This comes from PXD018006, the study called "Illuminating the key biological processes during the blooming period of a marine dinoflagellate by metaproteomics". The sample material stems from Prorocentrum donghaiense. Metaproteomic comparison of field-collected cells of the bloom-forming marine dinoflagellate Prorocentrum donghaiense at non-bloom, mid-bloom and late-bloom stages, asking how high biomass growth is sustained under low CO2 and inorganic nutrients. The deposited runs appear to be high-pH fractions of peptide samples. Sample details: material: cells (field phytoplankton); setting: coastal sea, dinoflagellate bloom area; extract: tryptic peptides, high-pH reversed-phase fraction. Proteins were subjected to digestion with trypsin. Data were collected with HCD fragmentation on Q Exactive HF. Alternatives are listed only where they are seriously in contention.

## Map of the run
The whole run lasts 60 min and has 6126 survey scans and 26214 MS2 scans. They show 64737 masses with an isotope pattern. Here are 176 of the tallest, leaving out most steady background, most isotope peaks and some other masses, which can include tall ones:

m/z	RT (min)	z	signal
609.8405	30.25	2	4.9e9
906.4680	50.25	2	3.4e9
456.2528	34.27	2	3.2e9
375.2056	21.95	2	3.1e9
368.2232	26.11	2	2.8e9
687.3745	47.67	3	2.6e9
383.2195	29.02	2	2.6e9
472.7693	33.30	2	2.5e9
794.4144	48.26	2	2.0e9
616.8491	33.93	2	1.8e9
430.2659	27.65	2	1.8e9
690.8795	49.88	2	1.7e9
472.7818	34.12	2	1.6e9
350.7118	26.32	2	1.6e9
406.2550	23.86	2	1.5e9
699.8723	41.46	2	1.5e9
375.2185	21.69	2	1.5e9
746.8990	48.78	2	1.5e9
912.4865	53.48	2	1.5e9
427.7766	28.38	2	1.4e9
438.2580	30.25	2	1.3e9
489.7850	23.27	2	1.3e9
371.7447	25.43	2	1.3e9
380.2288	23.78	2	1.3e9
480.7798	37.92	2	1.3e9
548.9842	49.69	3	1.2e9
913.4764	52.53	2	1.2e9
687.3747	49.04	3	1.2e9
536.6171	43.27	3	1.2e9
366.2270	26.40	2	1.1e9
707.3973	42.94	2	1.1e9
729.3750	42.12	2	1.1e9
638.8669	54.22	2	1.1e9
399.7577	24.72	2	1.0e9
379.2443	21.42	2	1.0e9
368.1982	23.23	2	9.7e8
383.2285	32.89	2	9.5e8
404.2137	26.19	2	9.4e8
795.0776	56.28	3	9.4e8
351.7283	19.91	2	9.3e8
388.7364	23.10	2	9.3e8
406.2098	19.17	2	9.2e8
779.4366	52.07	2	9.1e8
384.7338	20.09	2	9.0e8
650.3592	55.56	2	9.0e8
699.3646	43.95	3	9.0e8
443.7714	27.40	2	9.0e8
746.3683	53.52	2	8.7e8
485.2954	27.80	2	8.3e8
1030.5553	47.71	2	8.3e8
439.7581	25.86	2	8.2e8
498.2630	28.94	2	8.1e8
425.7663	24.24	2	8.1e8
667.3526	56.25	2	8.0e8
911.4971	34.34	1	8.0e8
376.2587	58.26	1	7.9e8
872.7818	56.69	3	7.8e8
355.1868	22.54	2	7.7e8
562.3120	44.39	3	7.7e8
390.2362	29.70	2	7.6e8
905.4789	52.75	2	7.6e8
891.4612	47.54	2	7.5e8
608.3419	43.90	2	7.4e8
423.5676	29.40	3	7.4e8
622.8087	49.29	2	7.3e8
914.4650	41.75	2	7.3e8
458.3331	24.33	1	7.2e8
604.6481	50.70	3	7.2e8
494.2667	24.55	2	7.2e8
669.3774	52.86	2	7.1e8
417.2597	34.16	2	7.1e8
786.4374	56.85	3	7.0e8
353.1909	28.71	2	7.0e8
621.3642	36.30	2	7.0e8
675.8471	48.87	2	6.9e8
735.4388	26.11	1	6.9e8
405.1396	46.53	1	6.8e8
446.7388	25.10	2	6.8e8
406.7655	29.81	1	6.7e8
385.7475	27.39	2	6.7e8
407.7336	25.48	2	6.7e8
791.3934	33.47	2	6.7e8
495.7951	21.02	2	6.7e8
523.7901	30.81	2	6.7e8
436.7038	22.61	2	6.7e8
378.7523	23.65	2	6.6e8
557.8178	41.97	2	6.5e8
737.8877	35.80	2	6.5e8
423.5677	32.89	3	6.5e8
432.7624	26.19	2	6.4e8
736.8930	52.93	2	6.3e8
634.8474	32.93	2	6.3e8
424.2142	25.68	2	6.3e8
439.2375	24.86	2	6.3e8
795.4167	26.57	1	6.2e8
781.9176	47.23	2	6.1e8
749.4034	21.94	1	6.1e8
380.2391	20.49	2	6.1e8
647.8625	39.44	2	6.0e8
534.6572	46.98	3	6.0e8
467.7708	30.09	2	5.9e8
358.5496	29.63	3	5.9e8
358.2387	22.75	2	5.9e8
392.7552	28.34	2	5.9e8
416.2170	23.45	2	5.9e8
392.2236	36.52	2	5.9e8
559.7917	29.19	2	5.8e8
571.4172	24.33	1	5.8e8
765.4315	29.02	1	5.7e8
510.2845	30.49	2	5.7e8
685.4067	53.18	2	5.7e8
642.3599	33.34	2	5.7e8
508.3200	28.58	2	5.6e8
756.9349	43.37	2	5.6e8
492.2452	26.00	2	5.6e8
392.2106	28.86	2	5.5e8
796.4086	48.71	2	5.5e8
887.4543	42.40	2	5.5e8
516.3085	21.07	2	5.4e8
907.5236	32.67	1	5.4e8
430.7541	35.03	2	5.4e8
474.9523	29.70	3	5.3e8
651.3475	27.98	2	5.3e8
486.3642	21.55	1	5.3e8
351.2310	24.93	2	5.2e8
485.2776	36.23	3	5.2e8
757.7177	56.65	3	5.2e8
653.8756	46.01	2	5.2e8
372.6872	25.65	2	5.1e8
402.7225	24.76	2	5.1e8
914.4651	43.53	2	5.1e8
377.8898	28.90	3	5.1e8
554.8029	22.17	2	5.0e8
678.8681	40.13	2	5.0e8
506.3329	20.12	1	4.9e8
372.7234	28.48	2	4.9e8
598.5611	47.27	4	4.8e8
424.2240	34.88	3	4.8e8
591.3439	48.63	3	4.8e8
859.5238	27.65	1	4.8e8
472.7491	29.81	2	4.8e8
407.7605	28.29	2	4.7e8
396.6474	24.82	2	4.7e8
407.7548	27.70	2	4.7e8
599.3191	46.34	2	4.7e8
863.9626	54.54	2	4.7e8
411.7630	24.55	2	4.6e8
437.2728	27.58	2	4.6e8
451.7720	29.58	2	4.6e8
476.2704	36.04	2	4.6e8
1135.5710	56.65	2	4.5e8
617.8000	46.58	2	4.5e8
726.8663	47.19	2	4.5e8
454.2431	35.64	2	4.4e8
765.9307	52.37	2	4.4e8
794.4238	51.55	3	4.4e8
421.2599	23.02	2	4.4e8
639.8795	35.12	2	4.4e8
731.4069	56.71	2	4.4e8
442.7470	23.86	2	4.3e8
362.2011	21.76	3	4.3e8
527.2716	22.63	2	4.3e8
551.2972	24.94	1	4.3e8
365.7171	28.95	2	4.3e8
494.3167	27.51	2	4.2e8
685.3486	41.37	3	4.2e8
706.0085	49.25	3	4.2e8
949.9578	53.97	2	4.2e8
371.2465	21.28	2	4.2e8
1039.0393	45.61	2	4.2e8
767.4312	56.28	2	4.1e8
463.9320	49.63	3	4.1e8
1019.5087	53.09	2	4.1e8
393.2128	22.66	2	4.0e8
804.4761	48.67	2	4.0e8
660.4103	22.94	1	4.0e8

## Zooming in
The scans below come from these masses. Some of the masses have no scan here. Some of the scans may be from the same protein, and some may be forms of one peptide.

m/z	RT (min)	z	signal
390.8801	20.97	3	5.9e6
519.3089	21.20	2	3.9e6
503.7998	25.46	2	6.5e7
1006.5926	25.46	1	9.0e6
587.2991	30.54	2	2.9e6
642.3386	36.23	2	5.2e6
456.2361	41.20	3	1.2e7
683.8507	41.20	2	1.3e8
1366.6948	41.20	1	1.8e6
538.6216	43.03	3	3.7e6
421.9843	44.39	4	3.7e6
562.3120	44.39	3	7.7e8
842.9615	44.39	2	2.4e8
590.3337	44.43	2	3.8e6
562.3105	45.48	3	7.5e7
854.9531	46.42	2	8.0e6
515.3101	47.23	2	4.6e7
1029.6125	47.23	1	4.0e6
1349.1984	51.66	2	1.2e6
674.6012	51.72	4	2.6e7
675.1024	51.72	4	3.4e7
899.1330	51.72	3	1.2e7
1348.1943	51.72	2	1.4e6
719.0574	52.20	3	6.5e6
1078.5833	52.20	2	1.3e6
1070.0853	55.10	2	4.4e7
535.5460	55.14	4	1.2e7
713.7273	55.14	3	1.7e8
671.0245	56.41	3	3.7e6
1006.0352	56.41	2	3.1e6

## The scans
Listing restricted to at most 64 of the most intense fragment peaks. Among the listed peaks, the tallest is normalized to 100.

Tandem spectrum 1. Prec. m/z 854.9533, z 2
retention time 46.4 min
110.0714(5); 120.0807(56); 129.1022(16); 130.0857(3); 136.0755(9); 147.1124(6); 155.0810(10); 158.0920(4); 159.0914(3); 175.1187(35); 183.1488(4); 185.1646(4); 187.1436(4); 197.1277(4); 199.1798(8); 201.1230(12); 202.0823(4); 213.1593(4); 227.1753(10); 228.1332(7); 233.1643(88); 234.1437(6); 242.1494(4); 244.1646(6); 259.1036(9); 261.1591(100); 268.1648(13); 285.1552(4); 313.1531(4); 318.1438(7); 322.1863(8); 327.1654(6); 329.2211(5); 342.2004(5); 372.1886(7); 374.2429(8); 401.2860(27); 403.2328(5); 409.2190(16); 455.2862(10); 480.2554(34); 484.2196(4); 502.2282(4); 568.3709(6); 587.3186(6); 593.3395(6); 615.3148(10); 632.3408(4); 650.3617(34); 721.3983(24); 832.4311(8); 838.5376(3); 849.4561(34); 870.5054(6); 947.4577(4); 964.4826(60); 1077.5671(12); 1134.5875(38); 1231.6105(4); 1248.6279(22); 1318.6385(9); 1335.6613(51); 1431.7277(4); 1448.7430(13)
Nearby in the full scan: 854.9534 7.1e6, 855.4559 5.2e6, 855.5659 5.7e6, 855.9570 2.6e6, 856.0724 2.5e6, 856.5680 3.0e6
Suggested sequence: FLISNGIDQAGIASFR
Certainty: firm
Next best: none found
Protein: Uncharacterized protein (PCOR1329_LOCUS42967, A0ABN9TWD3, Prorocentrum cordatum)
Annotated peaks: immonium F (120.0807) | y1-NH3 (158.0920) | y1 (175.1187) | int(LI-CO) (199.1798) | int(IS) (201.1230) | int(SN) (202.0823) | int(LI) (227.1753) | a2 (233.1643) | int(AGI) (242.1494) | int(SNG) (259.1036) | b2 (261.1591) | int(NGI) (285.1552) | y2 (322.1863) | int(ISNG) (372.1886) | b3 (374.2429) | y3 (409.2190) | y4 (480.2554) | y5 (593.3395) | b6-NH3 (615.3148) | b6 (632.3408) | y6 (650.3617) | y7 (721.3983) | y8-NH3 (832.4311) | y8 (849.4561) | y9-NH3 (947.4577) | y9 (964.4826) | y10 (1077.5671) | y11 (1134.5875) | y12-NH3 (1231.6105) | y12 (1248.6279) | y13-NH3 (1318.6385) | y13 (1335.6613) | y14-NH3 (1431.7277) | y14 (1448.7430)

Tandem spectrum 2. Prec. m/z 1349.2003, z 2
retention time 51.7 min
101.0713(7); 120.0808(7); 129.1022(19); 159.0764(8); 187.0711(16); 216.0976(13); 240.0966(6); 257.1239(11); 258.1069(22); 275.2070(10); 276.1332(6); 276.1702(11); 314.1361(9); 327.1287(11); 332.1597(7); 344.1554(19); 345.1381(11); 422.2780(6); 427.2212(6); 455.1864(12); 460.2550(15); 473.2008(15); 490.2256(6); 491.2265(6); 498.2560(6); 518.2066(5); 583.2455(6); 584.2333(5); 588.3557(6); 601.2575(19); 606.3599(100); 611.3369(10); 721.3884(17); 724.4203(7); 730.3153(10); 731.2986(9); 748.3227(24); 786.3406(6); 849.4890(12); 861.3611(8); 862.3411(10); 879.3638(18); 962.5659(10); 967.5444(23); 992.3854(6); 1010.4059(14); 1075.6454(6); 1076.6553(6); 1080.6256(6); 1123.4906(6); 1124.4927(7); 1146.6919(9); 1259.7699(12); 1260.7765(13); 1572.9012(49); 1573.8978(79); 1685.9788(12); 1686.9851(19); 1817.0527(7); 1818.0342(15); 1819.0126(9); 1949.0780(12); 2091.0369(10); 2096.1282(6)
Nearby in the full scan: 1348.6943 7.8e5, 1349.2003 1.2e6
Suggested sequence: DAASQQFMMLPTDIALLKDPSFKK picked at isotope +2
Certainty: firm
Next best: none found
Protein: Cytochrome c peroxidase, mitochondrial (PCOR1329_LOCUS4487, A0ABN9PN84, Prorocentrum cordatum)
Annotated peaks: immonium Q (101.0713) | immonium F (120.0808) | y1-H2O (129.1022) | a2 (159.0764) | b2 (187.0711) | int(SQ) (216.0976) | b3-H2O (240.0966) | int(QQ) (257.1239) | b3 (258.1069) | y2 (275.2070) | int(QF) (276.1332) | int(FK) (276.1702) | int(PTD) (314.1361) | b4-H2O (327.1287) | int(PSF) (332.1597) | int(SQQ) (344.1554) | b4 (345.1381) | y3 (422.2780) | int(LPTD) (427.2212) | b5-H2O (455.1864) | int(PSFK) (460.2550) | b5 (473.2008) | int(SQQF) (491.2265) | int(PTDIA) (498.2560) | b6-H2O (583.2455) | b6-NH3 (584.2333) | y5-H2O (588.3557) | b6 (601.2575) | y5 (606.3599) | int(PTDIAL) (611.3369) | y6 (721.3884) | b7-H2O (730.3153) | b7-NH3 (731.2986) | b7 (748.3227) | y7 (849.4890) | b8-H2O (861.3611) | b8-NH3 (862.3411) | b8 (879.3638) | y8 (962.5659) | b9-H2O (992.3854) | b9 (1010.4059) | y9 (1075.6454) | y9 M+1 (1076.6553) | b10 (1123.4906) | b10 M+1 (1124.4927) | y10 (1146.6919) | y11 (1259.7699) | y11 M+1 (1260.7765) | y14 (1572.9012) | y14 M+1 (1573.8978) | y15 (1685.9788) | y15 M+1 (1686.9851)

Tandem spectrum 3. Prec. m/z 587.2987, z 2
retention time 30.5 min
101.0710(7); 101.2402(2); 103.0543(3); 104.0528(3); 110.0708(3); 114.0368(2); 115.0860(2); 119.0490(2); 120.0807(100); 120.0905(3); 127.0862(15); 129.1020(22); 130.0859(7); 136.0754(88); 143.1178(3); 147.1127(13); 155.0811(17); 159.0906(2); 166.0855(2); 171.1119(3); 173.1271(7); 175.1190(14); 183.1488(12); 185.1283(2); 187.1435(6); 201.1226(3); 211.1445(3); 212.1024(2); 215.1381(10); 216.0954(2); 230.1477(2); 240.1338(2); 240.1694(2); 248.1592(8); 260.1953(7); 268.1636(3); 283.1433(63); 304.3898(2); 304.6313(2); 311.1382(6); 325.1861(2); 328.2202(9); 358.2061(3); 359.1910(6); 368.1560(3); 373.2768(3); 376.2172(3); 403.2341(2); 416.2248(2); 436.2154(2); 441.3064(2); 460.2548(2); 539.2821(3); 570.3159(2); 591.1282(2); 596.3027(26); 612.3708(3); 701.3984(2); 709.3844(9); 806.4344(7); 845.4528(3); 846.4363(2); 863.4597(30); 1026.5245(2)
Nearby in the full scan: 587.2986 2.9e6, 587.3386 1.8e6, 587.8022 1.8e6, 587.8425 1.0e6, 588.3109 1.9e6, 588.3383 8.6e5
Suggested sequence: FYGPIGYQTK
Certainty: firm
Next best: none found
Protein: Isochorismatase-like domain-containing protein (PCOR1329_LOCUS43281, A0ABN9TXG5, Prorocentrum cordatum)
Annotated peaks: immonium Q (101.0710) | immonium F (120.0807) | int(GP-CO) (127.0862) | y1-H2O (129.1020) | y1-NH3 (130.0859) | immonium Y (136.0754) | int(IG-CO) (143.1178) | y1 (147.1127) | int(GP) (155.0811) | int(IG) (171.1119) | int(PI-CO) (183.1488) | int(PI) (211.1445) | y2-H2O (230.1477) | y2 (248.1592) | int(GPI) (268.1636) | a2 (283.1433) | b2 (311.1382) | int(GPIG) (325.1861) | y3-H2O (358.2061) | y3-NH3 (359.1910) | b3 (368.1560) | y3 (376.2172) | y4 (539.2821) | y5 (596.3027) | y6 (709.3844) | y7 (806.4344) | y8-H2O (845.4528) | y8-NH3 (846.4363) | y8 (863.4597) | y9 (1026.5245)

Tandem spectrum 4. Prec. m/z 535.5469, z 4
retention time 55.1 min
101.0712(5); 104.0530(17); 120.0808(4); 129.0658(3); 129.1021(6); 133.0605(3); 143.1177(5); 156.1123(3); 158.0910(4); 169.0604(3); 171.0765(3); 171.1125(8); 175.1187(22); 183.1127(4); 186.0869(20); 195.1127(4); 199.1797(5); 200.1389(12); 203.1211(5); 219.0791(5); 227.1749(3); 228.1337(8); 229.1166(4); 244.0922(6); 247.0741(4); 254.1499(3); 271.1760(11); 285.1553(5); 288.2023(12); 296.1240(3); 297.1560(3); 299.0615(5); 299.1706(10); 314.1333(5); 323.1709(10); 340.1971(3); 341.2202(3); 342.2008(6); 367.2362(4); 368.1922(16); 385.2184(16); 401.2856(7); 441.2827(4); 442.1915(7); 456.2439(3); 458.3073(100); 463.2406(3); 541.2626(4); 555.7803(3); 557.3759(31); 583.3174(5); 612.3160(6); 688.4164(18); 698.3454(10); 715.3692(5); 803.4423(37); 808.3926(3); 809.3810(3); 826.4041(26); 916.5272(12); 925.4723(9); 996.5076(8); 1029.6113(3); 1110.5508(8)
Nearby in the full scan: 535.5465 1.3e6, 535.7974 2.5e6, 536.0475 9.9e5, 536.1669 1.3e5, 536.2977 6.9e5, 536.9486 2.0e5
Suggested sequence: KGAQPTDQVANLLDMVGLIR
Certainty: firm
Next best: none found
Protein: Uncharacterized protein (PCOR1329_LOCUS2833, A0ABN9PKG0, Prorocentrum cordatum)
Annotated peaks: immonium Q (101.0712) | immonium M (104.0530) | b3-H2O^2+ (120.0808) | int(GA) (129.0658) | int(VA-CO) (143.1177) | y1-NH3 (158.0910) | int(VA) (171.1125) | y1 (175.1187) | int(AN) (186.0869) | int(LL-CO) (199.1797) | int(QV-CO) (200.1389) | int(DM-CO) (219.0791) | int(LL) (227.1749) | int(QV) (228.1337) | int(LD) (229.1166) | int(DQ) (244.0922) | int(DM) (247.0741) | y2-NH3 (271.1760) | int(VAN) (285.1553) | y2 (288.2023) | int(PTD-H2O) (296.1240) | int(AQP) (297.1560) | int(QVA) (299.1706) | int(PTD) (314.1333) | int(NLL) (341.2202) | int(LLD) (342.2008) | b4-NH3 (368.1922) | b4 (385.2184) | y3 (401.2856) | y4-NH3 (441.2827) | int(QPTD) (442.1915) | int(NLLD) (456.2439) | y4 (458.3073) | b9^2+ (463.2406) | int(PTDQV) (541.2626) | b11^2+ (555.7803) | y5 (557.3759) | b6 (583.3174) | b12^2+ (612.3160) | y6 (688.4164) | b7 (698.3454) | y7 (803.4423) | b8-H2O (808.3926) | b8-NH3 (809.3810) | b8 (826.4041) | y8 (916.5272) | b9 (925.4723) | b10 (996.5076) | y9 (1029.6113) | b11 (1110.5508)

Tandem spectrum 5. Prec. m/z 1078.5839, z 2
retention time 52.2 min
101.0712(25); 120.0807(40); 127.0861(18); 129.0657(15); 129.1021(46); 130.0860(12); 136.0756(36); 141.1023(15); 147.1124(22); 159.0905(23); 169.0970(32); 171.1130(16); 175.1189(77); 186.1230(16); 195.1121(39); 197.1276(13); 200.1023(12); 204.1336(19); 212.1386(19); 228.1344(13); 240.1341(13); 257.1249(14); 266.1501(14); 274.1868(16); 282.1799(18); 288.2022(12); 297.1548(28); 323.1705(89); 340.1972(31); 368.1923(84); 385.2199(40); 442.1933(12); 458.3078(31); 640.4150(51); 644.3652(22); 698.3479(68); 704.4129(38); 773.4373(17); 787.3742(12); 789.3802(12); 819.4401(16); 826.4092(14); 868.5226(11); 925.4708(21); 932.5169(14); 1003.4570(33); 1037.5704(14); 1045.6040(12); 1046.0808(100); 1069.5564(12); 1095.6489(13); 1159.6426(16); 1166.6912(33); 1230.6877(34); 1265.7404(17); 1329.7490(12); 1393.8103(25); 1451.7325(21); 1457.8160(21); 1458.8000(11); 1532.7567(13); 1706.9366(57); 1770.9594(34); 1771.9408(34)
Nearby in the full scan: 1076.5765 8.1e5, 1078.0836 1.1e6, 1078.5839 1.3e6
Suggested sequence: KGAQPTDQVANLLDM[+15.9949]VGLIR picked at isotope +1
Certainty: firm
Next best: none found
Protein: Uncharacterized protein (PCOR1329_LOCUS2833, A0ABN9PKG0, Prorocentrum cordatum)
Annotated peaks: immonium Q (101.0712) | b2-NH3 (169.0970) | y1 (175.1189) | b2 (186.1230) | b3-NH3 (240.1341) | int(GAQ) (257.1249) | y2 (288.2022) | int(AQP) (297.1548) | b4-NH3 (368.1923) | b4 (385.2199) | int(QPTD) (442.1933) | y4 (458.3078) | y6-CH4SO (640.4150) | b7 (698.3479) | y6 (704.4129) | y7 (819.4401) | b8 (826.4092) | y8-CH4SO (868.5226) | b9 (925.4708) | y8 (932.5169) | y9 (1045.6040) | precursor-CH4SO^2+ (1046.0808) | precursor-NH3^2+ (1069.5564) | y10-CH4SO (1095.6489) | y10 (1159.6426) | y11-CH4SO (1166.6912) | y11 (1230.6877) | y12 (1329.7490) | y13-CH4SO (1393.8103) | b14 (1451.7325) | y13 (1457.8160) | y16-CH4SO (1706.9366) | y16 (1770.9594)

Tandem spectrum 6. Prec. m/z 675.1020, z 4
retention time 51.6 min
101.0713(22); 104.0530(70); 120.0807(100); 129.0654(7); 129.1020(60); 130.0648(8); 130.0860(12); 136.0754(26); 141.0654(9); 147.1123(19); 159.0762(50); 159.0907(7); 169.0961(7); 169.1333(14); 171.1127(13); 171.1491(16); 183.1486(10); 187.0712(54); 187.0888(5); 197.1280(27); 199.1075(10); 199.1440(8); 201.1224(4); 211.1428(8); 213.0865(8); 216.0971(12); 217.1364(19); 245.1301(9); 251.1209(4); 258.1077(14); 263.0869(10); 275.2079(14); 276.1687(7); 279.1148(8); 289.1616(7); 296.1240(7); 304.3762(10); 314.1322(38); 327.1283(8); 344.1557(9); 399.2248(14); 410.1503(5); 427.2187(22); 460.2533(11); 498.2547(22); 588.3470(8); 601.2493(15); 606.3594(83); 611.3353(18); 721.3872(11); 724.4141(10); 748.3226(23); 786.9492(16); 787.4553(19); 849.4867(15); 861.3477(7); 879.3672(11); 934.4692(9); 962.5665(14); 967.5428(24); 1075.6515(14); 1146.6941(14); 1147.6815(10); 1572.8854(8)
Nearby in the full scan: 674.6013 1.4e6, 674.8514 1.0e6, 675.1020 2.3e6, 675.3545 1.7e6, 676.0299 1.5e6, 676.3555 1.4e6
Suggested sequence: DAASQQFMMLPTDIALLKDPSFKK picked at isotope +2
Certainty: firm
Next best: none found
Protein: Cytochrome c peroxidase, mitochondrial (PCOR1329_LOCUS4487, A0ABN9PN84, Prorocentrum cordatum)
Annotated peaks: immonium Q (101.0713) | immonium M (104.0530) | immonium F (120.0807) | y1-H2O (129.1020) | y1-NH3 (130.0860) | y1 (147.1123) | a2 (159.0762) | int(PT-CO) (171.1127) | int(LP-CO) (183.1486) | b2 (187.0712) | int(PT) (199.1075) | int(LP) (211.1428) | int(DP) (213.0865) | int(SQ) (216.0971) | int(ML-CO) (217.1364) | int(ML) (245.1301) | int(FM-CO) (251.1209) | b3 (258.1077) | int(MM) (263.0869) | y2 (275.2079) | int(FK) (276.1687) | int(FM) (279.1148) | int(PTD-H2O) (296.1240) | int(PTD) (314.1322) | b4-H2O (327.1283) | int(SQQ) (344.1557) | int(LPTD) (427.2187) | int(PSFK) (460.2533) | int(PTDIA) (498.2547) | y5-H2O (588.3470) | b6 (601.2493) | y5 (606.3594) | int(PTDIAL) (611.3353) | y6 (721.3872) | b7 (748.3226) | y14^2+ (786.9492) | y14^2+ M+1 (787.4553) | y7 (849.4867) | b8-H2O (861.3477) | b8 (879.3672) | y8 (962.5665) | y9 (1075.6515) | y10 (1146.6941) | y14 (1572.8854)

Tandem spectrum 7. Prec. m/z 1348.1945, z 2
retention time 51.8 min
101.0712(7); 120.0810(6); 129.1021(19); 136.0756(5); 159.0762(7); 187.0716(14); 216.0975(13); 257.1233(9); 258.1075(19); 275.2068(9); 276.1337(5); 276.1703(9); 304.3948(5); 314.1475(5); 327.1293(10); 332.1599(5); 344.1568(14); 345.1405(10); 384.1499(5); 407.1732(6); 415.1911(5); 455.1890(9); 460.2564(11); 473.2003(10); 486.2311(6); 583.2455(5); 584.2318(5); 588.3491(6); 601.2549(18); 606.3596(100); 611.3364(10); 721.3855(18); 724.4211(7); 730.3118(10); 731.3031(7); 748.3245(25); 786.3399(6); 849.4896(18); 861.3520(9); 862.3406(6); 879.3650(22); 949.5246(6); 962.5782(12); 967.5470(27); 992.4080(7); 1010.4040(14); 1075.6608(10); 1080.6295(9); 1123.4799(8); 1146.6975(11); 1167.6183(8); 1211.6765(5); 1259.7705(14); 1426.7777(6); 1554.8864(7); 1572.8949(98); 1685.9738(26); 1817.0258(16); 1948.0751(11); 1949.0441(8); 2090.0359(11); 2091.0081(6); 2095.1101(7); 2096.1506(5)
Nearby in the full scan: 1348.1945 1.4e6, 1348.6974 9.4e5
Suggested sequence: DAASQQFMMLPTDIALLKDPSFKK
Certainty: firm
Next best: none found
Protein: Cytochrome c peroxidase, mitochondrial (PCOR1329_LOCUS4487, A0ABN9PN84, Prorocentrum cordatum)
Annotated peaks: immonium Q (101.0712) | immonium F (120.0810) | y1-H2O (129.1021) | a2 (159.0762) | b2 (187.0716) | int(SQ) (216.0975) | int(QQ) (257.1233) | b3 (258.1075) | y2 (275.2068) | int(QF) (276.1337) | int(FK) (276.1703) | int(PSF-H2O) (314.1475) | b4-H2O (327.1293) | int(PSF) (332.1599) | int(SQQ) (344.1568) | b4 (345.1405) | int(QFM) (407.1732) | int(ASQQ) (415.1911) | b5-H2O (455.1890) | int(PSFK) (460.2564) | b5 (473.2003) | b6-H2O (583.2455) | b6-NH3 (584.2318) | y5-H2O (588.3491) | b6 (601.2549) | y5 (606.3596) | int(PTDIAL) (611.3364) | y6 (721.3855) | b7-H2O (730.3118) | b7-NH3 (731.3031) | b7 (748.3245) | y7 (849.4896) | b8-H2O (861.3520) | b8-NH3 (862.3406) | b8 (879.3650) | y8 (962.5782) | b9-H2O (992.4080) | b9 (1010.4040) | y9 (1075.6608) | b10 (1123.4799) | y10 (1146.6975) | y20-NH3^2+ (1167.6183) | y11 (1259.7705) | y14-H2O (1554.8864) | y14 (1572.8949) | y15 (1685.9738) | y16 (1817.0258) | y17 (1948.0751) | b19 (2090.0359) | y18 (2095.1101)

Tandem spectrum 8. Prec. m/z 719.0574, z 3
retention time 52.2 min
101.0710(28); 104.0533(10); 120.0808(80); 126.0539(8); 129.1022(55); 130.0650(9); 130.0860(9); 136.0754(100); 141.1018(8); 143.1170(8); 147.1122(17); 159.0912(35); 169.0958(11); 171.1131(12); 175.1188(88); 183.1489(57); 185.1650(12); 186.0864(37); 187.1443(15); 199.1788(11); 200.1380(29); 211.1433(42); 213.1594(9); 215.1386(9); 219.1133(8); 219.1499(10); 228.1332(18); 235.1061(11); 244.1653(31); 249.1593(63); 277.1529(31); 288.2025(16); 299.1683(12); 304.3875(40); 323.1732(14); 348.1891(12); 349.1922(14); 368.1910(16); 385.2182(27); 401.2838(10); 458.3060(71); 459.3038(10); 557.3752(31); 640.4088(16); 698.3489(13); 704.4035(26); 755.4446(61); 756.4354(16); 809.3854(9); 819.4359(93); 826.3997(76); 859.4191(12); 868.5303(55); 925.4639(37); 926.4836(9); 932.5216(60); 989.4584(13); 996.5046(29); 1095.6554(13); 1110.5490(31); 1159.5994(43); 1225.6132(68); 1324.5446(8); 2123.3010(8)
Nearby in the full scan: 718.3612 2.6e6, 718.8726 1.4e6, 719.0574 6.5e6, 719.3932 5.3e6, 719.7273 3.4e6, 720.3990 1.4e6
Against scan 4, the neutral mass is about 15.99 Da heavier. The peaks in common include scan 4's b9, b10, b11, y1, y2, y3, y4 and y5. Moved by the same mass: scan 4's y6 to 704.4035, y7 to 819.4359, y8 to 932.5216.
Suggested sequence: KGAQPTDQVANLLDM[+15.9949]VGLIR
Certainty: firm
Next best: none found
Protein: Uncharacterized protein (PCOR1329_LOCUS2833, A0ABN9PKG0, Prorocentrum cordatum)
Annotated peaks: immonium Q (101.0710) | immonium M (104.0533) | b3-H2O^2+ (120.0808) | b2-NH3 (169.0958) | y1 (175.1188) | y2 (288.2025) | int(QVA) (299.1683) | b4-NH3 (368.1910) | b4 (385.2182) | y3 (401.2838) | y4 (458.3060) | y5 (557.3752) | y6-CH4SO (640.4088) | b7 (698.3489) | y6 (704.4035) | b8-NH3 (809.3854) | y7 (819.4359) | b8 (826.3997) | b9 (925.4639) | y8 (932.5216) | b10 (996.5046) | b11 (1110.5490)

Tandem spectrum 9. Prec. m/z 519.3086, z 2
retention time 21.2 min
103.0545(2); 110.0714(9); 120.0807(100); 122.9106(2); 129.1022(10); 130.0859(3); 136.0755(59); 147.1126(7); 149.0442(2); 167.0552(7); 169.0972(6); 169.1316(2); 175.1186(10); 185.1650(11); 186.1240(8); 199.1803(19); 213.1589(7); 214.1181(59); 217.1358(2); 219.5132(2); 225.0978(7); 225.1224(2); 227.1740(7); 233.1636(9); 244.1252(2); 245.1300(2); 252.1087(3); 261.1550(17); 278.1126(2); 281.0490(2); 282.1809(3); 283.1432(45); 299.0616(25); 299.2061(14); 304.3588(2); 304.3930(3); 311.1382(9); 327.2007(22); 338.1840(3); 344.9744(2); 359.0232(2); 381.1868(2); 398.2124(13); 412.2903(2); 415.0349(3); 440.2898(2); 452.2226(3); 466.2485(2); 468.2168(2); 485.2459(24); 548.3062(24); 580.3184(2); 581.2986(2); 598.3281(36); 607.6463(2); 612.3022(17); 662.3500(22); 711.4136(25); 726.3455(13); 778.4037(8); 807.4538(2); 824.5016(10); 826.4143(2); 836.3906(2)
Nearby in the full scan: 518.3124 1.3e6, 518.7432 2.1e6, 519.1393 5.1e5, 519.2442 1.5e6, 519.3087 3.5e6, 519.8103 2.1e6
Suggested sequence: GGVLIISHNK
Certainty: firm
Next best: none found
Protein: ABC transporter domain-containing protein (PCOR1329_LOCUS23944, A0ABN9RVK7, Prorocentrum cordatum)
Annotated peaks: immonium H (110.0714) | y1-H2O (129.1022) | y1-NH3 (130.0859) | y1 (147.1126) | a3 (186.1240) | b3 (214.1181) | y2-NH3 (244.1252) | y2 (261.1550) | a4 (299.2061) | b4 (327.2007) | int(ISH) (338.1840) | y3-NH3 (381.1868) | y3 (398.2124) | a5 (412.2903) | b5 (440.2898) | int(ISHN) (452.2226) | y4-NH3 (468.2168) | y4 (485.2459) | y5-H2O (580.3184) | y5-NH3 (581.2986) | y5 (598.3281) | y6 (711.4136) | y7 (824.5016)

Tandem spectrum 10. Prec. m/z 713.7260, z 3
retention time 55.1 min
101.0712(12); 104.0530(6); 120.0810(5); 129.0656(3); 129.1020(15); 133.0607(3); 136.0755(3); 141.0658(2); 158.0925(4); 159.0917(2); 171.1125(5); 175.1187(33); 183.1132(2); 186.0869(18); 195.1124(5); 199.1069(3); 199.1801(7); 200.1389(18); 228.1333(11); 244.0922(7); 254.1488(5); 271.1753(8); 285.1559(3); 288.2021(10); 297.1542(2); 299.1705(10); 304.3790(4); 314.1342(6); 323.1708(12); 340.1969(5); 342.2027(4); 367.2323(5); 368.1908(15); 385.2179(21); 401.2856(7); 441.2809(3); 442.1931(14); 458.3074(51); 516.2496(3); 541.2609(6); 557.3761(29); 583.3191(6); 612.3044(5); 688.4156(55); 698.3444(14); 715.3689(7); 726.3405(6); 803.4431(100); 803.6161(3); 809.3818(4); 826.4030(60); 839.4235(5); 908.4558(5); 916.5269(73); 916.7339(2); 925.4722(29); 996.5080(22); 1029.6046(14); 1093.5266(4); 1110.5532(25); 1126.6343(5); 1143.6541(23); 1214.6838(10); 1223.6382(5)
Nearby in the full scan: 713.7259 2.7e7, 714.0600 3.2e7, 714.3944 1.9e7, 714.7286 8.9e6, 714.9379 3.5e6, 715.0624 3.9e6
The same neutral mass as scan 4, at another charge and at about the same time. Recurring here: that scan's y2, y3, y4, y5, y6, y7, y8 and y9.
Suggested sequence: KGAQPTDQVANLLDMVGLIR
Certainty: firm
Next best: none found
Protein: Uncharacterized protein (PCOR1329_LOCUS2833, A0ABN9PKG0, Prorocentrum cordatum)
Annotated peaks: immonium Q (101.0712) | immonium M (104.0530) | int(GA) (129.0656) | y1-NH3 (158.0925) | int(VA) (171.1125) | y1 (175.1187) | int(AN) (186.0869) | int(PT) (199.1069) | int(QV-CO) (200.1389) | int(QV) (228.1333) | int(DQ) (244.0922) | y2-NH3 (271.1753) | int(VAN) (285.1559) | y2 (288.2021) | int(AQP) (297.1542) | int(QVA) (299.1705) | int(PTD) (314.1342) | int(LLD) (342.2027) | b4-NH3 (368.1908) | b4 (385.2179) | y3 (401.2856) | y4-NH3 (441.2809) | int(QPTD) (442.1931) | y4 (458.3074) | int(PTDQV) (541.2609) | y5 (557.3761) | b6 (583.3191) | y6 (688.4156) | b7 (698.3444) | y7 (803.4431) | b8-NH3 (809.3818) | b8 (826.4030) | y8 (916.5269) | b9 (925.4722) | b10 (996.5080) | y9 (1029.6046) | b11-NH3 (1093.5266) | b11 (1110.5532) | y10-NH3 (1126.6343) | y10 (1143.6541) | y11 (1214.6838) | b12 (1223.6382)

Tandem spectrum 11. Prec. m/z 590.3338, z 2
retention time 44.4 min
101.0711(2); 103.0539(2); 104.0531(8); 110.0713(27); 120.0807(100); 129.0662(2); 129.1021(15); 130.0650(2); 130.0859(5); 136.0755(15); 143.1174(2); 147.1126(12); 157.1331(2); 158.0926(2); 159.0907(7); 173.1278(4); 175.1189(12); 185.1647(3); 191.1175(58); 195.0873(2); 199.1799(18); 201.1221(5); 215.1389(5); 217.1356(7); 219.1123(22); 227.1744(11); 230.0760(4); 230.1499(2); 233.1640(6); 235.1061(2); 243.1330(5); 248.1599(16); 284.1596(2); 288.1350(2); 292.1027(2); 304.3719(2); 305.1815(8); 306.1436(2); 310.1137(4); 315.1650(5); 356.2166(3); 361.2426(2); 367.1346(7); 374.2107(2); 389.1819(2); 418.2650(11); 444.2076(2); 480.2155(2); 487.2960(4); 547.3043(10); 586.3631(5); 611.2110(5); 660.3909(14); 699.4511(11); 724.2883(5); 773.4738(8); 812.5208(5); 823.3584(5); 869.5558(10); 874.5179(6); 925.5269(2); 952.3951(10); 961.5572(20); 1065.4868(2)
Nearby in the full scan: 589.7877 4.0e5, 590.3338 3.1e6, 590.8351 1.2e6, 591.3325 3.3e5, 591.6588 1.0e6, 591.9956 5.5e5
Suggested sequence: AFSTLLELGTK
Certainty: firm
Next best: none found
Protein: Cytochrome c peroxidase, mitochondrial (PCOR1329_LOCUS4487, A0ABN9PN84, Prorocentrum cordatum)
Annotated peaks: immonium F (120.0807) | y1-H2O (129.1021) | y1-NH3 (130.0859) | y1 (147.1126) | a2 (191.1175) | int(LL-CO) (199.1799) | int(TL) (215.1389) | b2 (219.1123) | int(LL) (227.1744) | y2-H2O (230.1499) | int(FS) (235.1061) | int(LE) (243.1330) | y2 (248.1599) | b3-H2O (288.1350) | y3 (305.1815) | b3 (306.1436) | int(LLE) (356.2166) | b4-H2O (389.1819) | y4 (418.2650) | y5 (547.3043) | y6 (660.3909) | y7 (773.4738) | y8 (874.5179) | y9 (961.5572)

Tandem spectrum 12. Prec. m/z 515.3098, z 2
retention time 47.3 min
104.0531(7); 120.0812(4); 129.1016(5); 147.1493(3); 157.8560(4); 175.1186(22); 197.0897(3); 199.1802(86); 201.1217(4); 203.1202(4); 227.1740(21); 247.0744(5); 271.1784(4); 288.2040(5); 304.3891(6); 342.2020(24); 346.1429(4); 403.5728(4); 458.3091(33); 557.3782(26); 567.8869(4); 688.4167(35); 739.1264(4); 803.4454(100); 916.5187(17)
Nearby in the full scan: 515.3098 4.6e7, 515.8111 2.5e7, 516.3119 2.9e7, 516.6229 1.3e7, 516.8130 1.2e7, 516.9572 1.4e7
Compared with scan 10, the neutral mass is about 1109.55 Da lighter. Recurring here: that scan's y1, y2, y4, y5, y6, y7 and y8.
Suggested sequence: LLDMVGLIR
Certainty: firm
Next best: none found
Protein: Uncharacterized protein (PCOR1329_LOCUS2833, A0ABN9PKG0, Prorocentrum cordatum)
Annotated peaks: immonium M (104.0531) | y1 (175.1186) | a2 (199.1802) | b2 (227.1740) | int(DM) (247.0744) | y2-NH3 (271.1784) | y2 (288.2040) | b3 (342.2020) | int(DMV) (346.1429) | y4 (458.3091) | y5 (557.3782) | y6 (688.4167) | y7 (803.4454) | y8 (916.5187)

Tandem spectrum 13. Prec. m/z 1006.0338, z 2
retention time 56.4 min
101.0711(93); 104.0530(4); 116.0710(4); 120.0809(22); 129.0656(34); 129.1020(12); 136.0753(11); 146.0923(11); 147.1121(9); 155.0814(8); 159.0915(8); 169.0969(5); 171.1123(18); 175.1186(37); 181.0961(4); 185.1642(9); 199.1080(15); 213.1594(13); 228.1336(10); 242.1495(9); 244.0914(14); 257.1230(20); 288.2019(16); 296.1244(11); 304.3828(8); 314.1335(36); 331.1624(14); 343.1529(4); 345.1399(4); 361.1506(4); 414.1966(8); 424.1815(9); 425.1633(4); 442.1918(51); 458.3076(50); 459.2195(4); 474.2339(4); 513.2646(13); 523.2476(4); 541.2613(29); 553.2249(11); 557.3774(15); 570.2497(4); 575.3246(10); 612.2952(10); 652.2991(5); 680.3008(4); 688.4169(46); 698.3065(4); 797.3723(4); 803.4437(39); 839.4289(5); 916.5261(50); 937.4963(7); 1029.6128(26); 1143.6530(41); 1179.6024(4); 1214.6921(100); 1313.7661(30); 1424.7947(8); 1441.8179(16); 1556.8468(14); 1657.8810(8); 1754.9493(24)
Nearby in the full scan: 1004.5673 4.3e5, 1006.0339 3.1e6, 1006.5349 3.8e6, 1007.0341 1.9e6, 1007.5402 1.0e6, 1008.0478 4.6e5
Compared with scan 10, the neutral mass is about 128.10 Da lighter. Recurring here: scan 10's y4, y5, y6, y7, y8, y9, y10 and y11. Moved by the same mass: that scan's b7 to 570.2497 (b6 here), b8 to 698.3065 (b7 here), b9 to 797.3723 (b8 here).
Suggested sequence: GAQPTDQVANLLDMVGLIR
Certainty: firm
Next best: none found
Protein: Uncharacterized protein (PCOR1329_LOCUS2833, A0ABN9PKG0, Prorocentrum cordatum)
Annotated peaks: a2 (101.0711) | immonium M (104.0530) | b2 (129.0656) | int(VA) (171.1123) | y1 (175.1186) | int(PT-H2O) (181.0961) | int(PT) (199.1080) | int(QV) (228.1336) | int(DQ) (244.0914) | b3 (257.1230) | y2 (288.2019) | int(PTD-H2O) (296.1244) | int(PTD) (314.1335) | int(TDQ) (345.1399) | int(DQVA) (414.1966) | int(QPTD) (442.1918) | y4 (458.3076) | int(PTDQV) (541.2613) | b6-NH3 (553.2249) | y5 (557.3774) | b6 (570.2497) | int(PTDQVA) (612.2952) | b7-H2O (680.3008) | y6 (688.4169) | b7 (698.3065) | b8 (797.3723) | y7 (803.4437) | y8 (916.5261) | y9 (1029.6128) | y10 (1143.6530) | y11 (1214.6921) | y12 (1313.7661) | y13-NH3 (1424.7947) | y13 (1441.8179) | y14 (1556.8468) | y15 (1657.8810) | y16 (1754.9493)

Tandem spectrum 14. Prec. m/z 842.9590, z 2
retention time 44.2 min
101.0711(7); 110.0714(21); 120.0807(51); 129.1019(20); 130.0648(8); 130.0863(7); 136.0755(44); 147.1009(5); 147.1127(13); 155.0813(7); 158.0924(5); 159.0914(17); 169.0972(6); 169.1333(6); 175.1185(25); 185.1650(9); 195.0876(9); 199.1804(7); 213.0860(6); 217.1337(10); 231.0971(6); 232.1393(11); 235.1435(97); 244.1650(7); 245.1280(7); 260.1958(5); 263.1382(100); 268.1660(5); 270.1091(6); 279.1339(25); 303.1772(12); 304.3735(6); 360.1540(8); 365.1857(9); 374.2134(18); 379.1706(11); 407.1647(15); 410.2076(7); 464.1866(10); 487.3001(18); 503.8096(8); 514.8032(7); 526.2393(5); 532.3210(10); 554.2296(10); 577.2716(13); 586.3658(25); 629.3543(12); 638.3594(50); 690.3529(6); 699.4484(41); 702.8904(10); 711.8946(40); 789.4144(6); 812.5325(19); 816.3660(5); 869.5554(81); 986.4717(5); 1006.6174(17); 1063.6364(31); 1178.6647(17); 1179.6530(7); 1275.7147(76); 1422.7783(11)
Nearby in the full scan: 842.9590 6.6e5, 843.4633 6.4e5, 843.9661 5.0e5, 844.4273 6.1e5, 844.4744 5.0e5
Suggested sequence: YVFPDGHGIIVLAAGR
Certainty: firm
Next best: none found
Protein: Adenosylhomocysteinase (PCOR1329_LOCUS9639, A0ABN9Q852, Prorocentrum cordatum)
Annotated peaks: immonium H (110.0714) | immonium F (120.0807) | immonium Y (136.0755) | y1-NH3 (158.0924) | y1 (175.1185) | int(GH) (195.0876) | int(PD) (213.0860) | y2 (232.1393) | a2 (235.1435) | b2-H2O (245.1280) | b2 (263.1382) | int(PDG) (270.1091) | y3 (303.1772) | int(FPD) (360.1540) | y4 (374.2134) | int(PDGH) (407.1647) | b3 (410.2076) | int(PDGHG) (464.1866) | y5 (487.3001) | y10^2+ (503.8096) | y11^2+ (532.3210) | int(PDGHGI) (577.2716) | y6 (586.3658) | y13-H2O^2+ (629.3543) | y13^2+ (638.3594) | y7 (699.4484) | y14-H2O^2+ (702.8904) | y14^2+ (711.8946) | y8 (812.5325) | b7 (816.3660) | y9 (869.5554) | b9 (986.4717) | y10 (1006.6174) | y11 (1063.6364) | y12 (1178.6647) | y13 (1275.7147) | y14 (1422.7783)

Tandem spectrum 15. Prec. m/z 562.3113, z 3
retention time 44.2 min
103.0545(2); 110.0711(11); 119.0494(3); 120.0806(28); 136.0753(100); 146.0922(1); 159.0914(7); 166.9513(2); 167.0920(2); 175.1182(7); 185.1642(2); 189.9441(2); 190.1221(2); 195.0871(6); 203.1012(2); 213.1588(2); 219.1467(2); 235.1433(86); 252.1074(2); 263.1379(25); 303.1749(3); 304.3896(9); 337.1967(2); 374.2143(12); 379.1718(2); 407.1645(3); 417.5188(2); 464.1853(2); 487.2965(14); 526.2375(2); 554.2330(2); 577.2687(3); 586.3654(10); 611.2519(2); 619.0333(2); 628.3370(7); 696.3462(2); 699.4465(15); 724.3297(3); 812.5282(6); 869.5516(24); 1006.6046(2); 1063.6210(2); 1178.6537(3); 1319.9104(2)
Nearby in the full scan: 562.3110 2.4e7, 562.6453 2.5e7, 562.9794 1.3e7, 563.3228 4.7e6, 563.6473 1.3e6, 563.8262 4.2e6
The same neutral mass as scan 14, at another charge and at about the same time. The peaks in common include scan 14's y5, y6, y7, y8, y9, y10, y11 and y12.
Suggested sequence: YVFPDGHGIIVLAAGR
Certainty: firm
Next best: none found
Protein: Adenosylhomocysteinase (PCOR1329_LOCUS9639, A0ABN9Q852, Prorocentrum cordatum)
Annotated peaks: immonium H (110.0711) | immonium F (120.0806) | immonium Y (136.0753) | int(GH-CO) (167.0920) | y1 (175.1182) | int(IV-CO) (185.1642) | int(GH) (195.0871) | int(IV) (213.1588) | a2 (235.1433) | int(GHG) (252.1074) | b2 (263.1379) | y3 (303.1749) | y4 (374.2143) | int(PDGH) (407.1645) | int(PDGHG) (464.1853) | y5 (487.2965) | int(PDGHGI) (577.2687) | y6 (586.3654) | y7 (699.4465) | y8 (812.5282) | y9 (869.5516) | y10 (1006.6046) | y11 (1063.6210) | y12 (1178.6537)

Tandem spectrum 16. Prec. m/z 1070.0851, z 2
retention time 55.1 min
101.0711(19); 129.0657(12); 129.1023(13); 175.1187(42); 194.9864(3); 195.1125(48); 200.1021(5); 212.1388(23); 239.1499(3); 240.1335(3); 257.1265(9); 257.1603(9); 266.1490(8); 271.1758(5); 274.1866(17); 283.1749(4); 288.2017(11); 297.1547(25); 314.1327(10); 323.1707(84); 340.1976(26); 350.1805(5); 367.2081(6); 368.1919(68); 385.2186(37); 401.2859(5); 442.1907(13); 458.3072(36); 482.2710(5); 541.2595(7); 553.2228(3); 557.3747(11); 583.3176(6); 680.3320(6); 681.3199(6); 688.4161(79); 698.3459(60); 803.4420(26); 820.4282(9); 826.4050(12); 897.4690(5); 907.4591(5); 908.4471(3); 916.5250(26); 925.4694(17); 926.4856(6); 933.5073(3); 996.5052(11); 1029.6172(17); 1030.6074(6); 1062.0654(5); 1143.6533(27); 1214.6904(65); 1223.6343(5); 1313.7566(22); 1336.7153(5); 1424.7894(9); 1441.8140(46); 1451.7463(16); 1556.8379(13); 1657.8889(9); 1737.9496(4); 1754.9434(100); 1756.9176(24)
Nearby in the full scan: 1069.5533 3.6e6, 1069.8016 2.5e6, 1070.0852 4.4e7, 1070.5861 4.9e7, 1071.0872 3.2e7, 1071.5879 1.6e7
The same neutral mass as scan 10, in a different charge state and at about the same time. The peaks in common include that scan's y4, y5, y6, y7, y8, y9, y10 and y11.
Suggested sequence: KGAQPTDQVANLLDMVGLIR
Certainty: firm
Next best: none found
Protein: Uncharacterized protein (PCOR1329_LOCUS2833, A0ABN9PKG0, Prorocentrum cordatum)
Annotated peaks: immonium Q (101.0711) | int(GA) (129.0657) | y1 (175.1187) | int(AQ) (200.1021) | b3-H2O (239.1499) | b3-NH3 (240.1335) | b3 (257.1603) | y2-NH3 (271.1758) | y2 (288.2017) | int(AQP) (297.1547) | int(PTD) (314.1327) | b4-H2O (367.2081) | b4-NH3 (368.1919) | b4 (385.2186) | y3 (401.2859) | int(QPTD) (442.1907) | y4 (458.3072) | b5 (482.2710) | int(PTDQV) (541.2595) | y5 (557.3747) | b6 (583.3176) | b7-H2O (680.3320) | b7-NH3 (681.3199) | y6 (688.4161) | b7 (698.3459) | y7 (803.4420) | b8 (826.4050) | b9-H2O (907.4591) | b9-NH3 (908.4471) | y8 (916.5250) | b9 (925.4694) | b18^2+ (926.4856) | b10 (996.5052) | y9 (1029.6172) | y10 (1143.6533) | y11 (1214.6904) | b12 (1223.6343) | y12 (1313.7566) | b13 (1336.7153) | y13-NH3 (1424.7894) | y13 (1441.8140) | b14 (1451.7463) | y14 (1556.8379) | y15 (1657.8889) | y16 (1754.9434)

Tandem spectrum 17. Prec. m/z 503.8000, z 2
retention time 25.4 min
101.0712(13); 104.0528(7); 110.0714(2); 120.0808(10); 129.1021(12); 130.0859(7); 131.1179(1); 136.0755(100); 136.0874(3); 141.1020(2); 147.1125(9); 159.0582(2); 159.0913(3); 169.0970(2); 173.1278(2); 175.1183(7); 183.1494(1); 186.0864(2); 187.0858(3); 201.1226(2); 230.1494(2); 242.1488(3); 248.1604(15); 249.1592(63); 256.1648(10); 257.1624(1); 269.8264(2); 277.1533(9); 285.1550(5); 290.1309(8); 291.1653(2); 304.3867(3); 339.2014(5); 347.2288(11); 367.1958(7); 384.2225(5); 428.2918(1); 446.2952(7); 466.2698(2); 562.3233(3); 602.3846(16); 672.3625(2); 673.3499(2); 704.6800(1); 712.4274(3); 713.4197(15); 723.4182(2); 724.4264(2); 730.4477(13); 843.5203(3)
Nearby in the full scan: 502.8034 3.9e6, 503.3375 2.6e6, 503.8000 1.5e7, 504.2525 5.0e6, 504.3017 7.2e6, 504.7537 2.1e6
Suggested sequence: YLQGVVVTK
Certainty: firm
Next best: none found
Protein: Nicotinamide phosphoribosyltransferase (PCOR1329_LOCUS27548, A0ABN9S8T2, Prorocentrum cordatum)
Annotated peaks: immonium Q (101.0712) | y1-H2O (129.1021) | y1-NH3 (130.0859) | immonium Y (136.0755) | y1 (147.1125) | int(VT-CO) (173.1278) | int(QG) (186.0864) | int(VT) (201.1226) | y2-H2O (230.1494) | int(LQ) (242.1488) | y2 (248.1604) | a2 (249.1592) | int(GVV) (256.1648) | b2 (277.1533) | int(QGV) (285.1550) | y3 (347.2288) | int(QGVV) (384.2225) | y4-H2O (428.2918) | y4 (446.2952) | y6 (602.3846) | y7-H2O (712.4274) | y7-NH3 (713.4197) | y7 (730.4477) | y8 (843.5203)

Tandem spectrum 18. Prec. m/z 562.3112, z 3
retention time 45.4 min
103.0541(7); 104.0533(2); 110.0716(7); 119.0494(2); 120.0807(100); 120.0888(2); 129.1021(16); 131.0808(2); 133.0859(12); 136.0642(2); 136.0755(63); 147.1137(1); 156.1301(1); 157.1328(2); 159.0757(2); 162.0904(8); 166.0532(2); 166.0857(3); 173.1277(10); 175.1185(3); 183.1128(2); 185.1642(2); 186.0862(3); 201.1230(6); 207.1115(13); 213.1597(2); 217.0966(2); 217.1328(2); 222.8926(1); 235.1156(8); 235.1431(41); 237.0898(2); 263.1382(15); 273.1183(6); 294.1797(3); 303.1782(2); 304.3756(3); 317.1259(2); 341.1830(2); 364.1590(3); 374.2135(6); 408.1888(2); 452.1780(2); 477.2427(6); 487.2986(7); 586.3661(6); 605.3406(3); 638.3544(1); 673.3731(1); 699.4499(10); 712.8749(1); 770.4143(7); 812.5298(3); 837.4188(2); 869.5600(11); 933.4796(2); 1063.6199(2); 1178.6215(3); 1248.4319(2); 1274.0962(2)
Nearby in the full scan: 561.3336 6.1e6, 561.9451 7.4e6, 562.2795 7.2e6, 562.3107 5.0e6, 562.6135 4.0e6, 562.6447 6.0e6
Same precursor as scan 15. Shared peaks include that scan's y3, y4, y5, y6, y7, y8, y9 and y11.
Suggested sequence: YVFPDGHGIIVLAAGR
Certainty: firm
Next best: none found
Protein: Adenosylhomocysteinase (PCOR1329_LOCUS9639, A0ABN9Q852, Prorocentrum cordatum)
Annotated peaks: immonium H (110.0716) | immonium F (120.0807) | immonium Y (136.0755) | y1 (175.1185) | int(IV-CO) (185.1642) | int(IV) (213.1597) | a2 (235.1431) | b2 (263.1382) | y3 (303.1782) | y4 (374.2135) | y5 (487.2986) | y6 (586.3661) | y13^2+ (638.3544) | y7 (699.4499) | y8 (812.5298) | y9 (869.5600) | y11 (1063.6199)

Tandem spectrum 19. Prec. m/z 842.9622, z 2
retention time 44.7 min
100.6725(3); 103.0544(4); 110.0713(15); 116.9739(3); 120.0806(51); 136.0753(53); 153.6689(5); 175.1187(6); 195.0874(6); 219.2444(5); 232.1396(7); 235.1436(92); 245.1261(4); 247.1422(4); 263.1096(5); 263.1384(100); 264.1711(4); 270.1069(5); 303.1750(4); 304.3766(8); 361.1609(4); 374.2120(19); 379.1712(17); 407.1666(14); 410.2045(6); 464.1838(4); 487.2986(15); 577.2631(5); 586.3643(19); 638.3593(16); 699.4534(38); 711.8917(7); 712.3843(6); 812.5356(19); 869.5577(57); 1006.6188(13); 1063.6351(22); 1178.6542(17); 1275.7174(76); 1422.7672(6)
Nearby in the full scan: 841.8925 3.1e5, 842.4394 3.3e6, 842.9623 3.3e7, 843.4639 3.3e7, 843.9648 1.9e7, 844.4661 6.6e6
The same neutral mass as scan 18, at another charge. The peaks in common include scan 18's y4, y5, y6, y7, y8, y9, y11 and y13^2+.
Suggested sequence: YVFPDGHGIIVLAAGR
Certainty: firm
Next best: none found
Protein: Adenosylhomocysteinase (PCOR1329_LOCUS9639, A0ABN9Q852, Prorocentrum cordatum)
Annotated peaks: immonium H (110.0713) | immonium F (120.0806) | immonium Y (136.0753) | y1 (175.1187) | int(GH) (195.0874) | y2 (232.1396) | a2 (235.1436) | b2-H2O (245.1261) | int(VF) (247.1422) | b2 (263.1384) | int(PDG) (270.1069) | y3 (303.1750) | y4 (374.2120) | int(PDGH) (407.1666) | b3 (410.2045) | int(PDGHG) (464.1838) | y5 (487.2986) | y6 (586.3643) | y13^2+ (638.3593) | y7 (699.4534) | y14^2+ (711.8917) | y8 (812.5356) | y9 (869.5577) | y10 (1006.6188) | y11 (1063.6351) | y12 (1178.6542) | y13 (1275.7174) | y14 (1422.7672)

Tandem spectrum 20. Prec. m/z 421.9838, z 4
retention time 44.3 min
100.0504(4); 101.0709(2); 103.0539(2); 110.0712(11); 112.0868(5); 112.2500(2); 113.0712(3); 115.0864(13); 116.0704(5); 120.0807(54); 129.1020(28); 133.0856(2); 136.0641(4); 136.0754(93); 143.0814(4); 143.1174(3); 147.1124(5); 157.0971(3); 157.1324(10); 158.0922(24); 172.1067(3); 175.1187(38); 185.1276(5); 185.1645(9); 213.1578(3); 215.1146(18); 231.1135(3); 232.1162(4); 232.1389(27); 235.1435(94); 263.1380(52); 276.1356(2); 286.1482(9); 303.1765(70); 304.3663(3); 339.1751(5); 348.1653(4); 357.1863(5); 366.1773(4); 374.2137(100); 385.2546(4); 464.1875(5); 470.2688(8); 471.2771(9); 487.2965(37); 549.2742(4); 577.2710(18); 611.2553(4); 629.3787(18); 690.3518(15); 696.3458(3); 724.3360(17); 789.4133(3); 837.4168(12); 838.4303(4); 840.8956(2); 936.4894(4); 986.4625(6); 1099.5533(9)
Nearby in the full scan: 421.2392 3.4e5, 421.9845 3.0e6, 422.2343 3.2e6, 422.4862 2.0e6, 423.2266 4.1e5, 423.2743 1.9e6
Same neutral mass as scan 14, in a different charge state and at about the same time. Recurring here: scan 14's b2, b9, y1, y2, y3, y4 and y5.
Suggested sequence: YVFPDGHGIIVLAAGR
Certainty: firm
Next best: none found
Protein: Adenosylhomocysteinase (PCOR1329_LOCUS9639, A0ABN9Q852, Prorocentrum cordatum)
Annotated peaks: immonium H (110.0712) | immonium R-NH3 (112.0868) | int(AA-CO) (115.0864) | immonium F (120.0807) | immonium Y (136.0754) | int(AA) (143.0814) | int(LA-CO) (157.1324) | y1-NH3 (158.0922) | y1 (175.1187) | int(LA) (185.1276) | int(IV-CO) (185.1645) | int(IV) (213.1578) | y2-NH3 (215.1146) | y2 (232.1389) | a2 (235.1435) | b2 (263.1380) | y3-NH3 (286.1482) | y3 (303.1765) | y4-NH3 (357.1863) | y4 (374.2137) | int(PDGHG) (464.1875) | y5-NH3 (470.2688) | y5 (487.2965) | int(PDGHGI) (577.2710) | b9 (986.4625) | b10 (1099.5533)

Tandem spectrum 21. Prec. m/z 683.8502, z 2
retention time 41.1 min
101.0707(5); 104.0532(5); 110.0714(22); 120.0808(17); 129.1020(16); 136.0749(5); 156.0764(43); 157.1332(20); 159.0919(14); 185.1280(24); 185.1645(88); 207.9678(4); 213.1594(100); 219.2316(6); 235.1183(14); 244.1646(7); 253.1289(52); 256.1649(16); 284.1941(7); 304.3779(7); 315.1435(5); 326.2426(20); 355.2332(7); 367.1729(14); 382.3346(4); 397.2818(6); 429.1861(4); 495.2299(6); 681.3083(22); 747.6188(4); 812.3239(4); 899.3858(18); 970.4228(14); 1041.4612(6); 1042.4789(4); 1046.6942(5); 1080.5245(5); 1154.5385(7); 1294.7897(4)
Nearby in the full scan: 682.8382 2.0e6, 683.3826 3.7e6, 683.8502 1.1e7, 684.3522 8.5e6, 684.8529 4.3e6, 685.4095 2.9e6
Suggested sequence: IVLAASMWQNPH
Certainty: firm
Next best: none found
Protein: ABC transporter domain-containing protein (PCOR1329_LOCUS23944, A0ABN9RVK7, Prorocentrum cordatum)
Annotated peaks: immonium Q (101.0707) | immonium M (104.0532) | immonium H (110.0714) | y1 (156.0764) | int(LA-CO) (157.1332) | immonium W (159.0919) | int(LA) (185.1280) | a2 (185.1645) | b2 (213.1594) | y2-H2O (235.1183) | y2 (253.1289) | int(LAA) (256.1649) | int(VLA) (284.1941) | int(WQ) (315.1435) | b3 (326.2426) | int(VLAA) (355.2332) | y3 (367.1729) | b4 (397.2818) | int(WQN) (429.1861) | y4 (495.2299) | y5 (681.3083) | y7 (899.3858) | y8 (970.4228) | y9 (1041.4612) | y10 (1154.5385)

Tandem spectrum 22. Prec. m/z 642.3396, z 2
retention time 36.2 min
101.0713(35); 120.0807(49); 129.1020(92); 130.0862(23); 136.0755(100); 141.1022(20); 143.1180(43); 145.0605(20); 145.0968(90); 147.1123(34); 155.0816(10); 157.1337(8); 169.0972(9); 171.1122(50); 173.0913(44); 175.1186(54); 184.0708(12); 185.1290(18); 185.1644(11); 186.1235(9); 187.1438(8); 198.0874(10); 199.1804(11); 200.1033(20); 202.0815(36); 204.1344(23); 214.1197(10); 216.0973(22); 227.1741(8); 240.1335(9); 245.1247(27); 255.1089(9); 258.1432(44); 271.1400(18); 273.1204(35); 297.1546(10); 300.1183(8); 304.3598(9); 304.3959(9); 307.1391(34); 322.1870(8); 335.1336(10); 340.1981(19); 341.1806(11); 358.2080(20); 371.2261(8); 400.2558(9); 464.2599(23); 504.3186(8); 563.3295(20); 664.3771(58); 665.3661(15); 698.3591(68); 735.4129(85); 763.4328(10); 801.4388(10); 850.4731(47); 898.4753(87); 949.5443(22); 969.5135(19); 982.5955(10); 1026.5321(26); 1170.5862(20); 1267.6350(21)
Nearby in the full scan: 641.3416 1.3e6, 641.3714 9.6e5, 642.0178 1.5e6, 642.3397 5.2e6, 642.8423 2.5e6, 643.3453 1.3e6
Suggested sequence: LGSGAYATVAAFR
Certainty: firm
Next best: none found
Protein: Protein kinase domain-containing protein (PCOR1329_LOCUS82007, A0ABN9Y2W7, Prorocentrum cordatum)
Annotated peaks: immonium F (120.0807) | immonium Y (136.0755) | a2 (143.1180) | int(GS) (145.0605) | int(AT-CO) (145.0968) | int(AT-H2O) (155.0816) | b2 (171.1122) | int(AT) (173.0913) | y1 (175.1186) | int(GSG-H2O) (184.0708) | int(SGA-H2O) (198.0874) | int(GSG) (202.0815) | int(SGA) (216.0973) | b3-H2O (240.1335) | b3 (258.1432) | int(GSGA) (273.1204) | b4-H2O (297.1546) | y2 (322.1870) | y4 (464.2599) | y5 (563.3295) | y6 (664.3771) | y7 (735.4129) | y8 (898.4753) | y9 (969.5135) | y10 (1026.5321) | y12 (1170.5862)

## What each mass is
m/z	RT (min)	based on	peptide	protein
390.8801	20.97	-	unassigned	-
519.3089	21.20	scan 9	GGVLIISHNK	ABC transporter domain-containing protein (A0ABN9RVK7)
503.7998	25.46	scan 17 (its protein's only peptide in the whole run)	YLQGVVVTK	Nicotinamide phosphoribosyltransferase (A0ABN9S8T2) (rests on one peptide)
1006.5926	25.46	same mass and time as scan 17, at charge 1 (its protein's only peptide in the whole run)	YLQGVVVTK	Nicotinamide phosphoribosyltransferase (A0ABN9S8T2) (rests on one peptide)
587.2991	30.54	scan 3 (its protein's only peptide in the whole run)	FYGPIGYQTK	Isochorismatase-like domain-containing protein (A0ABN9TXG5) (rests on one peptide)
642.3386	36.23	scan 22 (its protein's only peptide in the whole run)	LGSGAYATVAAFR	Protein kinase domain-containing protein (A0ABN9Y2W7) (rests on one peptide)
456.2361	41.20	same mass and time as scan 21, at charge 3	IVLAASMWQNPH	ABC transporter domain-containing protein (A0ABN9RVK7)
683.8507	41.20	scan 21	IVLAASMWQNPH	ABC transporter domain-containing protein (A0ABN9RVK7)
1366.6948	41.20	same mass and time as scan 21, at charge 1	IVLAASMWQNPH	ABC transporter domain-containing protein (A0ABN9RVK7)
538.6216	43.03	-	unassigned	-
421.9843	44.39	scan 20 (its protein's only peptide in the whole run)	YVFPDGHGIIVLAAGR	Adenosylhomocysteinase (A0ABN9Q852) (rests on one peptide)
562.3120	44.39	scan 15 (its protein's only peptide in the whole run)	YVFPDGHGIIVLAAGR	Adenosylhomocysteinase (A0ABN9Q852) (rests on one peptide)
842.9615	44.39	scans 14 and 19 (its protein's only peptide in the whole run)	YVFPDGHGIIVLAAGR	Adenosylhomocysteinase (A0ABN9Q852) (rests on one peptide)
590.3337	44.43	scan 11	AFSTLLELGTK	Cytochrome c peroxidase, mitochondrial (A0ABN9PN84)
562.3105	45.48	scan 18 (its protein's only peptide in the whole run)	YVFPDGHGIIVLAAGR	Adenosylhomocysteinase (A0ABN9Q852) (rests on one peptide)
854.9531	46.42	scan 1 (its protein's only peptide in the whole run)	FLISNGIDQAGIASFR	Uncharacterized protein (A0ABN9TWD3) (rests on one peptide)
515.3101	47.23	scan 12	LLDMVGLIR	Uncharacterized protein (A0ABN9PKG0)
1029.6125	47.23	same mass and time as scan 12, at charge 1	LLDMVGLIR	Uncharacterized protein (A0ABN9PKG0)
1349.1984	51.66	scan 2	DAASQQFMMLPTDIALLKDPSFKK picked at isotope +2	Cytochrome c peroxidase, mitochondrial (A0ABN9PN84)
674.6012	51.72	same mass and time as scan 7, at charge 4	DAASQQFMMLPTDIALLKDPSFKK	Cytochrome c peroxidase, mitochondrial (A0ABN9PN84)
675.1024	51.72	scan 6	DAASQQFMMLPTDIALLKDPSFKK picked at isotope +2	Cytochrome c peroxidase, mitochondrial (A0ABN9PN84)
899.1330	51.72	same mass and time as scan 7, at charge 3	DAASQQFMMLPTDIALLKDPSFKK	Cytochrome c peroxidase, mitochondrial (A0ABN9PN84)
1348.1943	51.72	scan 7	DAASQQFMMLPTDIALLKDPSFKK	Cytochrome c peroxidase, mitochondrial (A0ABN9PN84)
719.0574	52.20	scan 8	KGAQPTDQVANLLDM[+15.9949]VGLIR	Uncharacterized protein (A0ABN9PKG0)
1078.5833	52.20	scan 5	KGAQPTDQVANLLDM[+15.9949]VGLIR picked at isotope +1	Uncharacterized protein (A0ABN9PKG0)
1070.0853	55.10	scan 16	KGAQPTDQVANLLDMVGLIR	Uncharacterized protein (A0ABN9PKG0)
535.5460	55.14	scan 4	KGAQPTDQVANLLDMVGLIR	Uncharacterized protein (A0ABN9PKG0)
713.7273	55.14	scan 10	KGAQPTDQVANLLDMVGLIR	Uncharacterized protein (A0ABN9PKG0)
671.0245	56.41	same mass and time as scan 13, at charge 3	GAQPTDQVANLLDMVGLIR	Uncharacterized protein (A0ABN9PKG0)
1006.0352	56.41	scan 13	GAQPTDQVANLLDMVGLIR	Uncharacterized protein (A0ABN9PKG0)

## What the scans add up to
- Scans 2, 6, 7 and 11: 2 peptides of Cytochrome c peroxidase, mitochondrial (PCOR1329_LOCUS4487, A0ABN9PN84, Prorocentrum cordatum). These scans cover residues 68-91 and 110-120 of its 126 residues.
- Scans 4, 5, 8, 10, 12, 13 and 16: 3 peptides of Uncharacterized protein (PCOR1329_LOCUS2833, A0ABN9PKG0, Prorocentrum cordatum). These scans cover residues 188-207 of its 311 residues.
- Scans 9 and 21: 2 peptides of ABC transporter domain-containing protein (PCOR1329_LOCUS23944, A0ABN9RVK7, Prorocentrum cordatum). These scans cover residues 890-901 and 929-938 of its 1042 residues.